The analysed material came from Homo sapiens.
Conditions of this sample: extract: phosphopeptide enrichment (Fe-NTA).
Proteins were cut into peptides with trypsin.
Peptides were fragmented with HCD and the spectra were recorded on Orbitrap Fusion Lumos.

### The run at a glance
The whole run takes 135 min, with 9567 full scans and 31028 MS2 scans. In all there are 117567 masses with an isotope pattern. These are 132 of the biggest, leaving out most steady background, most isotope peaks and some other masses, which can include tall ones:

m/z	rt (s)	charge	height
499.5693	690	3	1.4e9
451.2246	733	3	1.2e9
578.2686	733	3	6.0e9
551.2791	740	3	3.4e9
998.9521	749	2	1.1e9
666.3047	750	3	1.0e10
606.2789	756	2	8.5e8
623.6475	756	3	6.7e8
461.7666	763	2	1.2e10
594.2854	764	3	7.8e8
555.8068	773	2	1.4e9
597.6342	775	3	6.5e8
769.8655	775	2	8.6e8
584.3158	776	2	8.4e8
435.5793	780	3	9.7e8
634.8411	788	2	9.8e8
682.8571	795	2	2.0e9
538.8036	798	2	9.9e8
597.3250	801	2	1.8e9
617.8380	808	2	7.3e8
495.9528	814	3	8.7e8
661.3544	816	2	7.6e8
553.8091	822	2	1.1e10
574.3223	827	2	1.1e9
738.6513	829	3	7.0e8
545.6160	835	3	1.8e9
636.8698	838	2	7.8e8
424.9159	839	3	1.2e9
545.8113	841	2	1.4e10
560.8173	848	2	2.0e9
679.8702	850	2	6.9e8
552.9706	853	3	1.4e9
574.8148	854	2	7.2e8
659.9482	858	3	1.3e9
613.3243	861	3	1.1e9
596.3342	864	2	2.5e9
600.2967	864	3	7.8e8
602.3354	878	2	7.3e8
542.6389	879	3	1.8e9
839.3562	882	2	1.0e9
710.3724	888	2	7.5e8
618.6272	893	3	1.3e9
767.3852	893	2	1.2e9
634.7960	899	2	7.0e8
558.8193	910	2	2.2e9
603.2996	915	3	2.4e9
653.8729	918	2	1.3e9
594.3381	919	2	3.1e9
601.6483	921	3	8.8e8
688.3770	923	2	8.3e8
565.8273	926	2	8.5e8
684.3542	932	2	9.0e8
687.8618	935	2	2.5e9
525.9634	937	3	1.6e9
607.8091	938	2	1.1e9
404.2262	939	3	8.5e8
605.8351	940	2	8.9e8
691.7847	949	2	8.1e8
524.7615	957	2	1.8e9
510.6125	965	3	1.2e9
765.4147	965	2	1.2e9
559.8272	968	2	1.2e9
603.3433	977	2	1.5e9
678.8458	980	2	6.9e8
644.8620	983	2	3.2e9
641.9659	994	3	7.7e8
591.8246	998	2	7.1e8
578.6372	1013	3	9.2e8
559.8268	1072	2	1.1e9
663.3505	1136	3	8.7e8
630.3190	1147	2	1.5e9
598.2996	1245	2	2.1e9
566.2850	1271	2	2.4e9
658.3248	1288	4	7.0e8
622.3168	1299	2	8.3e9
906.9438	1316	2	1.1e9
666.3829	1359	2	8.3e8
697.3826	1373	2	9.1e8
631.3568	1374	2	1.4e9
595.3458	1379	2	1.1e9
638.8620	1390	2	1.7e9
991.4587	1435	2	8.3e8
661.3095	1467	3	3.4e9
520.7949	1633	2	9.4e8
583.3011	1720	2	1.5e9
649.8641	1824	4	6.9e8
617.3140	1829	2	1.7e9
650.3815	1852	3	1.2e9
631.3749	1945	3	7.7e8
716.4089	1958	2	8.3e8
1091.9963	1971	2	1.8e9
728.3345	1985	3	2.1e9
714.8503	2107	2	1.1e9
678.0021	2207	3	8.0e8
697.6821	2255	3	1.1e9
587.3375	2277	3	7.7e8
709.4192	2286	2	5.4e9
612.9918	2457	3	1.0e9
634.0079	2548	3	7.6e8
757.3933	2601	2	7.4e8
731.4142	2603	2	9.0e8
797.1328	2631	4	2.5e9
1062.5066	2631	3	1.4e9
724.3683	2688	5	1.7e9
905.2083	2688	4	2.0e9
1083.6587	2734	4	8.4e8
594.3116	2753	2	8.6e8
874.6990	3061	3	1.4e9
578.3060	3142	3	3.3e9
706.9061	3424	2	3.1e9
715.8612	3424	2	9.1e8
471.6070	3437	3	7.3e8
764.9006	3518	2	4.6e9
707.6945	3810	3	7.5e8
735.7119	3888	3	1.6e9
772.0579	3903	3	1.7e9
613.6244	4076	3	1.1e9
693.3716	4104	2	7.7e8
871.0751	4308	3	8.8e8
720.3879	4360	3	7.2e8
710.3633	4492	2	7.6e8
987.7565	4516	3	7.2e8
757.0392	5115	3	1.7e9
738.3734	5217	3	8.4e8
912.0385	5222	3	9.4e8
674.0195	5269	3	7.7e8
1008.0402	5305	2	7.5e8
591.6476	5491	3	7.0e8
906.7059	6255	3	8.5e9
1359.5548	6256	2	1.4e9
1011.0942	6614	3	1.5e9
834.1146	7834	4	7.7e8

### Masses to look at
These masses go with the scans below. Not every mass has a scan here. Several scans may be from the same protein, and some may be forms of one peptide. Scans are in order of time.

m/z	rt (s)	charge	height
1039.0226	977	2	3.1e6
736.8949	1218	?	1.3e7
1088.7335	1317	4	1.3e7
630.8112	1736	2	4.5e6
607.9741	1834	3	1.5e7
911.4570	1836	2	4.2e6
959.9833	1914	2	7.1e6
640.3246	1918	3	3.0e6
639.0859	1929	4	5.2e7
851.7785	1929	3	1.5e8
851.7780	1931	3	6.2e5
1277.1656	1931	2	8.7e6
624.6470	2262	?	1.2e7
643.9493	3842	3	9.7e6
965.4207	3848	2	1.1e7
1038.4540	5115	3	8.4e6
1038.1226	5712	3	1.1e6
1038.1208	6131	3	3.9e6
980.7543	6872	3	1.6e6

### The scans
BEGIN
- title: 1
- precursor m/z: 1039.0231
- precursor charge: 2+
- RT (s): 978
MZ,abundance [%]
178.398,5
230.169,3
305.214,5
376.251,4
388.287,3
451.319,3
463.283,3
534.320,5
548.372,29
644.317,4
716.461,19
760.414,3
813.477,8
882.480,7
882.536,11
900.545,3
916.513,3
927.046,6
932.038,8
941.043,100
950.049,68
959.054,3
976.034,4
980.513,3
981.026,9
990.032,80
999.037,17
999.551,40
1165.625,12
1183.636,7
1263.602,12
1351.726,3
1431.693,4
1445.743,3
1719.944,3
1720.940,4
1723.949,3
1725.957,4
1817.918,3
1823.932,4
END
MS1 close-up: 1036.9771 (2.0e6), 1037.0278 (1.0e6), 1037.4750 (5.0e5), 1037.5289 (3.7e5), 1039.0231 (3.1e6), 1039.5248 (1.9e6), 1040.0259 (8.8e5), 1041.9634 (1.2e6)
Putative IDs:
1. (+304.21)-ASAPERT(+79.97)PS(+79.97)PAPK(+304.21) (confident, 99%)
Assignments:
| m/z | ion |
|---|---|
| 990.032 | prec-H3PO4^2 |
| 999.551 | b(7)-H3PO4 |
| 548.372 | y(2) |
| 716.461 | y(4) |
| 1263.602 | b(9)-H3PO4 |
| 882.536 | y(6)-H3PO4 |
| 534.320 | b(3) |
| 305.214 | whole tag |
| 376.251 | b(1) |
| 1431.693 | b(11)-H3PO4 |
| 980.513 | y(6) |
| 760.414 | b(5) |
| 463.283 | b(2) |
| 451.319 | y(1) |
| 916.513 | b(6) |
| 1445.743 | y(10)-H3PO4 |

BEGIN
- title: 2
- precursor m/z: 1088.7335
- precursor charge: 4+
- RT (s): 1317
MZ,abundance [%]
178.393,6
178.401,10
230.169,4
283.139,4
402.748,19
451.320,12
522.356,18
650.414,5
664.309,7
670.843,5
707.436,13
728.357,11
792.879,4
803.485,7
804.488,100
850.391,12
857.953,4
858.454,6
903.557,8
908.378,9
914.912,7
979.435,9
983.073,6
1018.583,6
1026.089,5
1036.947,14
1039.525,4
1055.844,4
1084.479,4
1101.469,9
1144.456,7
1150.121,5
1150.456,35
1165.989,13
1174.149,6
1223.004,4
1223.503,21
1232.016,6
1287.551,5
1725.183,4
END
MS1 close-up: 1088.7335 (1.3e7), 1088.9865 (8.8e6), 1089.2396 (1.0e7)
Putative IDs:
1. EDDEDK(+304.21)DEDEEDEEDK(+304.21)EEDEEEDVPGQAK(+304.21) (probable, 90%)
Assignments:
| m/z | ion |
|---|---|
| 804.488 | y(5) |
| 1150.456 | b(23)^3 |
| 402.748 | y(5)^2 |
| 522.356 | y(2) |
| 707.436 | y(4) |
| 451.320 | y(1) |
| 903.557 | y(6) |
| 983.073 | b(19)^3 |
| 1018.583 | y(7) |
| 1287.551 | b(16)^2 |
| 650.414 | y(3) |
| 1026.089 | b(20)^3 |
| 1725.183 | b(23)^2 |
| 1084.479 | prec-NH3^4 |
| 283.139 | int. PGQ |

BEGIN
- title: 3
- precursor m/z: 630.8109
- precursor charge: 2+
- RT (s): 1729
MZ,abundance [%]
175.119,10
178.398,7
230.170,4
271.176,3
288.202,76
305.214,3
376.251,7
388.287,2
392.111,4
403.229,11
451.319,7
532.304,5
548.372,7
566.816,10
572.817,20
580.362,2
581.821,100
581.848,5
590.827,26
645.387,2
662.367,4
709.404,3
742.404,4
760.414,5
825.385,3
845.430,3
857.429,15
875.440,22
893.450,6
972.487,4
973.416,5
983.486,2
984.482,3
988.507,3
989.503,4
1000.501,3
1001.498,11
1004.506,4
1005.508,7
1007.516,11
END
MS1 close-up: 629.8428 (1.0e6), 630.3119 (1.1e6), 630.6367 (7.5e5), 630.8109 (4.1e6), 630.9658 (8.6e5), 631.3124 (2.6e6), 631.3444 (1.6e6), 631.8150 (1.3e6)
Putative IDs:
1. (+304.21)-ASS(+79.97)LDDLR (likely, 65%)
2. (+304.21)-AS(+79.97)SLDDLR (unlikely, 30%)
Same sequence; the site is what is uncertain.
Assignments for the first candidate:
| m/z | ion |
|---|---|
| 581.821 | prec-H3PO4^2 |
| 288.202 | y(2) |
| 875.440 | b(6)-H3PO4 |
| 403.229 | y(3) |
| 175.119 | y(1) |
| 376.251 | b(1) |
| 973.416 | b(6) |
| 760.414 | b(5)-H3PO4 |
| 532.304 | b(3)-H3PO4 |
| 305.214 | whole tag |
| 271.176 | y(2)-NH3 |
| 645.387 | b(4)-H3PO4 |

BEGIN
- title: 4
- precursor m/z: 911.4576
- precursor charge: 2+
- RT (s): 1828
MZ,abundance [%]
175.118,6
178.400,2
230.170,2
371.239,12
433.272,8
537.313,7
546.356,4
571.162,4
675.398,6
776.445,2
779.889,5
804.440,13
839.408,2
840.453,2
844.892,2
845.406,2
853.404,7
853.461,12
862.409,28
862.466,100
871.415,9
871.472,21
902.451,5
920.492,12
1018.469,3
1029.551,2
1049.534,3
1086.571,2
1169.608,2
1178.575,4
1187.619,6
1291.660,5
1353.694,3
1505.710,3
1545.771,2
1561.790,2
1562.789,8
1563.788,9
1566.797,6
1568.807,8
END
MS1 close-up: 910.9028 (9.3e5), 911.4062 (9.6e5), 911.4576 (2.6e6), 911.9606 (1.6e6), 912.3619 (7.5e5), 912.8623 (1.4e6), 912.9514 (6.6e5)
Putative IDs:
1. (+304.21)-QLEEPGAGTPS(+79.97)PVR (confident, 99%)
Assignments:
| m/z | ion |
|---|---|
| 862.466 | prec-H3PO4^2 |
| 804.440 | b(4) |
| 371.239 | y(3) |
| 920.492 | y(10)-H3PO4 |
| 433.272 | b(1) |
| 537.313 | y(5)-H3PO4 |
| 175.118 | y(1) |
| 675.398 | b(3) |
| 1187.619 | b(9) |
| 1291.660 | y(13)-H3PO4 |
| 902.451 | prec-H2O^2 |
| 546.356 | b(2) |
| 1178.575 | y(12)-H3PO4 |
| 1049.534 | y(11)-H3PO4 |
| 1353.694 | b(11)-H3PO4 |
| 1018.469 | y(10) |
| 1029.551 | b(7) |
| 776.445 | a(4) |
| 1169.608 | b(9)-H2O |
| 1086.571 | b(8) |

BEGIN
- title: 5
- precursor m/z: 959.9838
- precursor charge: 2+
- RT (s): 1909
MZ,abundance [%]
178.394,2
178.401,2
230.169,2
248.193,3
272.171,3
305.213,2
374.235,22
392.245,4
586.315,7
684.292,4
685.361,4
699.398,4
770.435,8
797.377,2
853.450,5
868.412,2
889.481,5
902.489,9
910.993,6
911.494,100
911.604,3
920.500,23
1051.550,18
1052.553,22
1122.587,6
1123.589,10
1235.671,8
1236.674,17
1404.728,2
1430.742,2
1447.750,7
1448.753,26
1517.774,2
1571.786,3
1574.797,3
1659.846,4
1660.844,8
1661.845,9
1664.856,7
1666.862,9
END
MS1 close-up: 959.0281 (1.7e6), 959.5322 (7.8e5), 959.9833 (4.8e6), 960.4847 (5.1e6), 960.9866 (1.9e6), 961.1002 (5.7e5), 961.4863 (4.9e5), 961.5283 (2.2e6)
Putative IDs:
1. (+304.21)-S(+79.97)PDLAPTPAPQSTPR (confident, 99%)
Assignments:
| m/z | ion |
|---|---|
| 1052.553 | y(10) M+1 |
| 1051.550 | y(10) |
| 1235.671 | y(12) |
| 770.435 | b(5)-H3PO4 |
| 586.315 | b(3)-H3PO4 |
| 1447.750 | y(14) |
| 910.993 | prec-H3PO4^2 |
| 1122.587 | y(11) |
| 853.450 | y(8) |
| 685.361 | y(6) |
| 684.292 | b(3) |
| 699.398 | b(4)-H3PO4 |
| 272.171 | y(2) |
| 868.412 | b(5) |
| 305.213 | whole tag |
| 797.377 | b(4) |

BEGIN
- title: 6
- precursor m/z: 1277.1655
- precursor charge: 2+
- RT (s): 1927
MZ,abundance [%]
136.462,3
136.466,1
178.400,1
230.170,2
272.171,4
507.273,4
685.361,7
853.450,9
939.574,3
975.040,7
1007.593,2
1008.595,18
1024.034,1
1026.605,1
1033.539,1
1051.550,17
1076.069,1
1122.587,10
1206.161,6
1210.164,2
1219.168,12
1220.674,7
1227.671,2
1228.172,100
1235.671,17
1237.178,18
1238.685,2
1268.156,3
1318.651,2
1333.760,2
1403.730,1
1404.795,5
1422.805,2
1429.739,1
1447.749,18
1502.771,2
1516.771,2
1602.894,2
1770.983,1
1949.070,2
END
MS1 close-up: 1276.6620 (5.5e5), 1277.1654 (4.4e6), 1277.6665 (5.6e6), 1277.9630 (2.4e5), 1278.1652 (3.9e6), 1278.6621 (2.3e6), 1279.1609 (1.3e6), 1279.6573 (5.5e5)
Compared with scan 5, this peptide measures about 634.36 Da heavier. Shared peaks include that scan's y(2), y(6), y(8), y(10), y(11), y(12) and y(14). Moved by the same mass: scan 5's b(3) to 1318.651 (b(6) here), b(5) to 1502.771 (b(8) here).
Putative IDs:
1. (+304.21)-SDK(+304.21)S(+79.97)PDLAPTPAPQSTPR (confident, 99%)
Assignments:
| m/z | ion |
|---|---|
| 1228.172 | prec-H3PO4^2 |
| 1008.595 | b(4)-H3PO4 |
| 1447.749 | y(14) |
| 1235.671 | y(12) |
| 1051.550 | y(10) |
| 1122.587 | y(11) |
| 853.450 | y(8) |
| 1220.674 | b(6)-H3PO4 |
| 975.040 | y(16)-H3PO4^2 |
| 685.361 | y(6) |
| 1404.795 | b(8)-H3PO4 |
| 507.273 | b(2) |
| 272.171 | y(2) |
| 1268.156 | prec-H2O^2 |
| 939.574 | b(3) |
| 1333.760 | b(7)-H3PO4 |
| 1318.651 | b(6) |
| 1949.070 | y(16)-H3PO4 |
| 1602.894 | b(10)-H3PO4 |
| 1516.771 | y(15)-H3PO4 |
| 1502.771 | b(8) |
| 1770.983 | b(12)-H3PO4 |
| 1033.539 | y(10)-H2O |
| 1429.739 | y(14)-H2O |
| 1024.034 | y(16)^2 |

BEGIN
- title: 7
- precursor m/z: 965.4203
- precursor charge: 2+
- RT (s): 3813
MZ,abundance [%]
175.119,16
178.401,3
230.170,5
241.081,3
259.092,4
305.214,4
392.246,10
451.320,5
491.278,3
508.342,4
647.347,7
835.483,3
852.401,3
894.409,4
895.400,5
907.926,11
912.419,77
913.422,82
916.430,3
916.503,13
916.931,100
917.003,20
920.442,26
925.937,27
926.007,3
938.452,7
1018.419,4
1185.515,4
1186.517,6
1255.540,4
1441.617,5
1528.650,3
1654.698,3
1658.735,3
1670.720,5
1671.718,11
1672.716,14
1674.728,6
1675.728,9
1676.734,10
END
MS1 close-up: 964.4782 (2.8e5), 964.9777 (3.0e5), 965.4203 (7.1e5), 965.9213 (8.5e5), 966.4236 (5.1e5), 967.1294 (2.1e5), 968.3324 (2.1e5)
Putative IDs:
1. (+304.21)-SWS(+79.97)ASDPFYTNDR (probable, 85%)
Assignments:
| m/z | ion |
|---|---|
| 913.422 | y(7) M+1 |
| 912.419 | y(7) |
| 920.442 | b(6)-H3PO4 |
| 175.119 | y(1) |
| 392.246 | b(1) |
| 647.347 | b(3)-H3PO4 |
| 895.400 | y(7)-NH3 |
| 305.214 | whole tag |
| 894.409 | y(7)-H2O |
| 1185.515 | y(10) |
| 1018.419 | b(6) |
| 916.430 | prec-H3PO4^2 |

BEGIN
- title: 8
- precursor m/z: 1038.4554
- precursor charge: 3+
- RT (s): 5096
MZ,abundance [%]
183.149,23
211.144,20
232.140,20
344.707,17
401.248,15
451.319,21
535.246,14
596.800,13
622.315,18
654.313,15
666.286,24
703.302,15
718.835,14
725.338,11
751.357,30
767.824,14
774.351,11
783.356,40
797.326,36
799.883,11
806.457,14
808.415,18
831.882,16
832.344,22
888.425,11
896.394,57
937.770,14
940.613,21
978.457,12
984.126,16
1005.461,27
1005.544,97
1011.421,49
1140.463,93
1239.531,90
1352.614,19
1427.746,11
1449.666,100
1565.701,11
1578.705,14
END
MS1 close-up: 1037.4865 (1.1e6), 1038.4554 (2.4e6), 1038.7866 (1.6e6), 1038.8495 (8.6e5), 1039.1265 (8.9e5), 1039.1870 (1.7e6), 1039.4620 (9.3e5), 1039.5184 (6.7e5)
Putative IDs:
1. (+304.21)-RGTS(+79.97)LM(+15.99)EDDEEPIVEDVMMSSEGR at M+1 (likely, 80%)
2. (+304.21)-RGT(+79.97)SLM(+15.99)EDDEEPIVEDVMMSSEGR at M+1 (unlikely, 20%)
Same sequence; the site is what is uncertain.
Assignments for the first candidate:
| m/z | ion |
|---|---|
| 1449.666 | y(13) |
| 1140.463 | y(10) |
| 1239.531 | y(11) |
| 896.394 | y(8) |
| 1011.421 | y(9) |
| 783.356 | b(11)-H3PO4^2 |
| 797.326 | y(7) |
| 1005.461 | prec-H3PO4^3 |
| 666.286 | y(6) |
| 183.149 | int. PI-CO |
| 832.344 | b(11)^2 |
| 232.140 | y(2) |
| 211.144 | int. PI |
| 1352.614 | y(12) |
| 344.707 | b(4)-H3PO4^2 |
| 831.882 | b(12)-H3PO4^2 |
| 401.248 | b(5)-H3PO4^2 |
| 703.302 | b(9)^2 |
| 654.313 | b(9)-H3PO4^2 |
| 1578.705 | y(14) |
| 535.246 | y(5) |
| 767.824 | b(10)^2 |
| 718.835 | b(10)-H3PO4^2 |
| 596.800 | b(8)-H3PO4^2 |
| 888.425 | b(13)-H3PO4^2 |
| 725.338 | y(13)^2 |
| 1565.701 | b(11)-H3PO4 |

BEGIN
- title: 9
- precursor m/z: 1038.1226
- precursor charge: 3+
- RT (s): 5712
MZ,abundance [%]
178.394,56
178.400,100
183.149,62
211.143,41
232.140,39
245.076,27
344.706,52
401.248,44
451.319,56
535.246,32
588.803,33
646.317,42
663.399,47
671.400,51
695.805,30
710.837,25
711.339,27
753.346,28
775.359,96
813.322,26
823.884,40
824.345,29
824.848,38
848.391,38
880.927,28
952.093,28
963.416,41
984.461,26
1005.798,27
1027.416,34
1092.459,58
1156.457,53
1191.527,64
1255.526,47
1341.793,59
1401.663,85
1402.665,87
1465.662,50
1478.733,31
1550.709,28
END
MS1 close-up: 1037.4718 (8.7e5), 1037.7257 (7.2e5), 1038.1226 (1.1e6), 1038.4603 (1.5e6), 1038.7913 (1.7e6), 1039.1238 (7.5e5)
Putative IDs:
1. (+304.21)-RGTS(+79.97)LMEDDEEPIVEDVMM(+15.99)SSEGR (likely, 75%)
2. (+304.21)-RGT(+79.97)SLMEDDEEPIVEDVM(+15.99)MSSEGR (unlikely, 15%)
3. (+304.21)-RGT(+79.97)SLMEDDEEPIVEDVMM(+15.99)SSEGR (unlikely, 10%)
Same sequence; the site is what is uncertain.
Assignments for the first candidate:
| m/z | ion |
|---|---|
| 775.359 | b(11)-H3PO4^2 |
| 1402.665 | y(13)-CH4SO M+1 |
| 1401.663 | y(13)-CH4SO |
| 1191.527 | y(11)-CH4SO |
| 1092.459 | b(16)-NH3^2 |
| 1156.457 | y(10) |
| 344.706 | b(4)-H3PO4^2 |
| 1465.662 | y(13) |
| 1255.526 | y(11) |
| 401.248 | b(5)-H3PO4^2 |
| 646.317 | b(9)-H3PO4^2 |
| 963.416 | y(9)-CH4SO |
| 823.884 | b(12)-H3PO4^2 |
| 232.140 | y(2) |
| 824.848 | b(11)^2 M+1 |
| 848.391 | y(8)-CH4SO |
| 1027.416 | y(9) |
| 588.803 | b(8)-H3PO4^2 |
| 535.246 | y(5) |
| 824.345 | b(11)^2 |
| 711.339 | b(10)-H3PO4^2 M+1 |
| 813.322 | y(7) |
| 710.837 | b(10)-H3PO4^2 |

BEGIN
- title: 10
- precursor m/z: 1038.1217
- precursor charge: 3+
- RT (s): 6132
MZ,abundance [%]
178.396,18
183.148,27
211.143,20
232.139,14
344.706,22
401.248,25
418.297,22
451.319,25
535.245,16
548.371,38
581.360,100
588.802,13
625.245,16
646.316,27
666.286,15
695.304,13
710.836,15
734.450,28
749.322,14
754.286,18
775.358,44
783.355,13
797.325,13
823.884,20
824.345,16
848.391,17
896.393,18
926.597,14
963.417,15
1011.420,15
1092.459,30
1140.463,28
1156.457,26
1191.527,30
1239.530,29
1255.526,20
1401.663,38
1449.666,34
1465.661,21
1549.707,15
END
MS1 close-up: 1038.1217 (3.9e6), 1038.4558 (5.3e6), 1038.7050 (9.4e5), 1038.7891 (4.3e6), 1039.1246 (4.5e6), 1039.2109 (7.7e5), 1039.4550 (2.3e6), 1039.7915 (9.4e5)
Putative IDs:
1. (+304.21)-RGTS(+79.97)LMEDDEEPIVEDVM(+15.99)MSSEGR (likely, 65%)
2. (+304.21)-RGT(+79.97)SLMEDDEEP(+15.99)IVEDVMMSSEGR (unlikely, 15%)
3. (+304.21)-RGT(+79.97)SLMEDDEEPIVEDVM(+15.99)MSSEGR (unlikely, 15%)
Same sequence; the site is what is uncertain.
Assignments for the first candidate:
| m/z | ion |
|---|---|
| 775.358 | b(11)-H3PO4^2 |
| 1401.663 | y(13)-CH4SO |
| 1191.527 | y(11)-CH4SO |
| 1092.459 | b(16)-NH3^2 |
| 646.316 | b(9)-H3PO4^2 |
| 1156.457 | y(10) |
| 401.248 | b(5)-H3PO4^2 |
| 344.706 | b(4)-H3PO4^2 |
| 1465.661 | y(13) |
| 823.884 | b(12)-H3PO4^2 |
| 1255.526 | y(11) |
| 848.391 | y(8)-CH4SO |
| 824.345 | b(11)^2 |
| 535.245 | y(5) |
| 1549.707 | b(11)-H3PO4 |
| 666.286 | y(6) |
| 963.417 | y(9)-CH4SO |
| 710.836 | b(10)-H3PO4^2 |
| 749.322 | y(7)-CH4SO |
| 232.139 | y(2) |
| 695.304 | b(9)^2 |
| 588.802 | b(8)-H3PO4^2 |

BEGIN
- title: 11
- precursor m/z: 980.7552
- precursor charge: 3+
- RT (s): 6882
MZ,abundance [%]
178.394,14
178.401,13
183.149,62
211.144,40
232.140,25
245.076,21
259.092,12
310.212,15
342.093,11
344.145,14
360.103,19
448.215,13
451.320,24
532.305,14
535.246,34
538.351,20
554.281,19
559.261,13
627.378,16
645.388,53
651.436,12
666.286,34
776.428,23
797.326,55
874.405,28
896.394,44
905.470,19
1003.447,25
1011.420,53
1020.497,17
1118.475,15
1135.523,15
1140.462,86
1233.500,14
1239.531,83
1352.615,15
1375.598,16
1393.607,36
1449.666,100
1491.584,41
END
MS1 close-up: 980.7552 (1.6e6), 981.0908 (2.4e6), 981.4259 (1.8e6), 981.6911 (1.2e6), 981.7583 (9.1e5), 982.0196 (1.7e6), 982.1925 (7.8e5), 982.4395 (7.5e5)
Putative IDs:
1. (+304.21)-GTS(+79.97)LMEDDEEPIVEDVMMSSEGR (likely, 80%)
2. (+304.21)-GT(+79.97)SLMEDDEEPIVEDVMMSSEGR (unlikely, 15%)
Same sequence; the site is what is uncertain.
Assignments for the first candidate:
| m/z | ion |
|---|---|
| 1449.666 | y(13) |
| 1140.462 | y(10) |
| 1239.531 | y(11) |
| 183.149 | int. PI-CO |
| 797.326 | y(7) |
| 1011.420 | y(9) |
| 645.388 | b(4)-H3PO4 |
| 896.394 | y(8) |
| 1491.584 | b(10) |
| 211.144 | int. PI |
| 1393.607 | b(10)-H3PO4 |
| 666.286 | y(6) |
| 535.246 | y(5) |
| 874.405 | b(5) |
| 1003.447 | b(6) |
| 232.140 | y(2) |
| 776.428 | b(5)-H3PO4 |
| 245.076 | int. ED |
| 905.470 | b(6)-H3PO4 |
| 360.103 | int. EDD |
| 554.281 | int. PIVED |
| 1020.497 | b(7)-H3PO4 |
| 1352.615 | y(12) |
| 1135.523 | b(8)-H3PO4 |
| 310.212 | int. PIV |
| 1118.475 | b(7) |
| 532.305 | b(3)-H3PO4 |
| 1233.500 | b(8) |
| 344.145 | int. VED |
| 448.215 | y(4) |
| 259.092 | int. EE |
| 342.093 | int. EDD-H2O |

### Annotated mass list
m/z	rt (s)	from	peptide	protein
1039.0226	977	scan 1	(+304.21)-ASAPERT(+79.97)PS(+79.97)PAPK(+304.21)	NSUN5 (or a close relative)
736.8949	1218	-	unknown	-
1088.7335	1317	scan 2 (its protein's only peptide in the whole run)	EDDEDK(+304.21)DEDEEDEEDK(+304.21)EEDEEEDVPGQAK(+304.21)	CALR (rests on one peptide)
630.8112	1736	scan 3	(+304.21)-ASS(+79.97)LDDLR (site uncertain)	NSUN5 (or a close relative)
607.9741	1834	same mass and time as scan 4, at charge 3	(+304.21)-QLEEPGAGTPS(+79.97)PVR	NSUN5 (or a close relative)
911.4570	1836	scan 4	(+304.21)-QLEEPGAGTPS(+79.97)PVR	NSUN5 (or a close relative)
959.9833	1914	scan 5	(+304.21)-S(+79.97)PDLAPTPAPQSTPR	EIF2A
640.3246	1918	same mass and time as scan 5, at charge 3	(+304.21)-S(+79.97)PDLAPTPAPQSTPR	EIF2A
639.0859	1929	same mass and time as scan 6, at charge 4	(+304.21)-SDK(+304.21)S(+79.97)PDLAPTPAPQSTPR	EIF2A
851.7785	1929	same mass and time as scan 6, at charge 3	(+304.21)-SDK(+304.21)S(+79.97)PDLAPTPAPQSTPR	EIF2A
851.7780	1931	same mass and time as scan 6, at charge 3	(+304.21)-SDK(+304.21)S(+79.97)PDLAPTPAPQSTPR	EIF2A
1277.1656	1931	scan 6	(+304.21)-SDK(+304.21)S(+79.97)PDLAPTPAPQSTPR	EIF2A
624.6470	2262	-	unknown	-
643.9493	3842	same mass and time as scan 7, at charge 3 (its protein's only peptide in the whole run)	(+304.21)-SWS(+79.97)ASDPFYTNDR	ATP11B (rests on one peptide)
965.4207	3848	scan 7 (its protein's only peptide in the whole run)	(+304.21)-SWS(+79.97)ASDPFYTNDR	ATP11B (rests on one peptide)
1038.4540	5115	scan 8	(+304.21)-RGTS(+79.97)LM(+15.99)EDDEEPIVEDVMMSSEGR at M+1 (site uncertain)	STAG2
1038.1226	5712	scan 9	(+304.21)-RGTS(+79.97)LMEDDEEPIVEDVMM(+15.99)SSEGR (site uncertain)	STAG2
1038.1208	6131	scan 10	(+304.21)-RGTS(+79.97)LMEDDEEPIVEDVM(+15.99)MSSEGR (site uncertain)	STAG2
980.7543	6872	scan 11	(+304.21)-GTS(+79.97)LMEDDEEPIVEDVMMSSEGR (site uncertain)	STAG2

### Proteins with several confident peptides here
- Scans 1, 3 and 4: 3 peptides of Isoform 2 of 28S rRNA (cytosine-C(5))-methyltransferase (NSUN5, Q96P11-2). These scans cover residues 165-172, 317-330 and 436-448 of its 466 residues. Each could also come from a close relative.
- Scans 5 and 6: 2 peptides of Eukaryotic translation initiation factor 2A (EIF2A, Q9BY44). These scans cover residues 503-520 of its 585 residues.
- Scans 8, 9, 10 and 11: 2 peptides of Cohesin subunit SA-2 (STAG2, Q8N3U4). These scans cover residues 1158-1181 of its 1231 residues.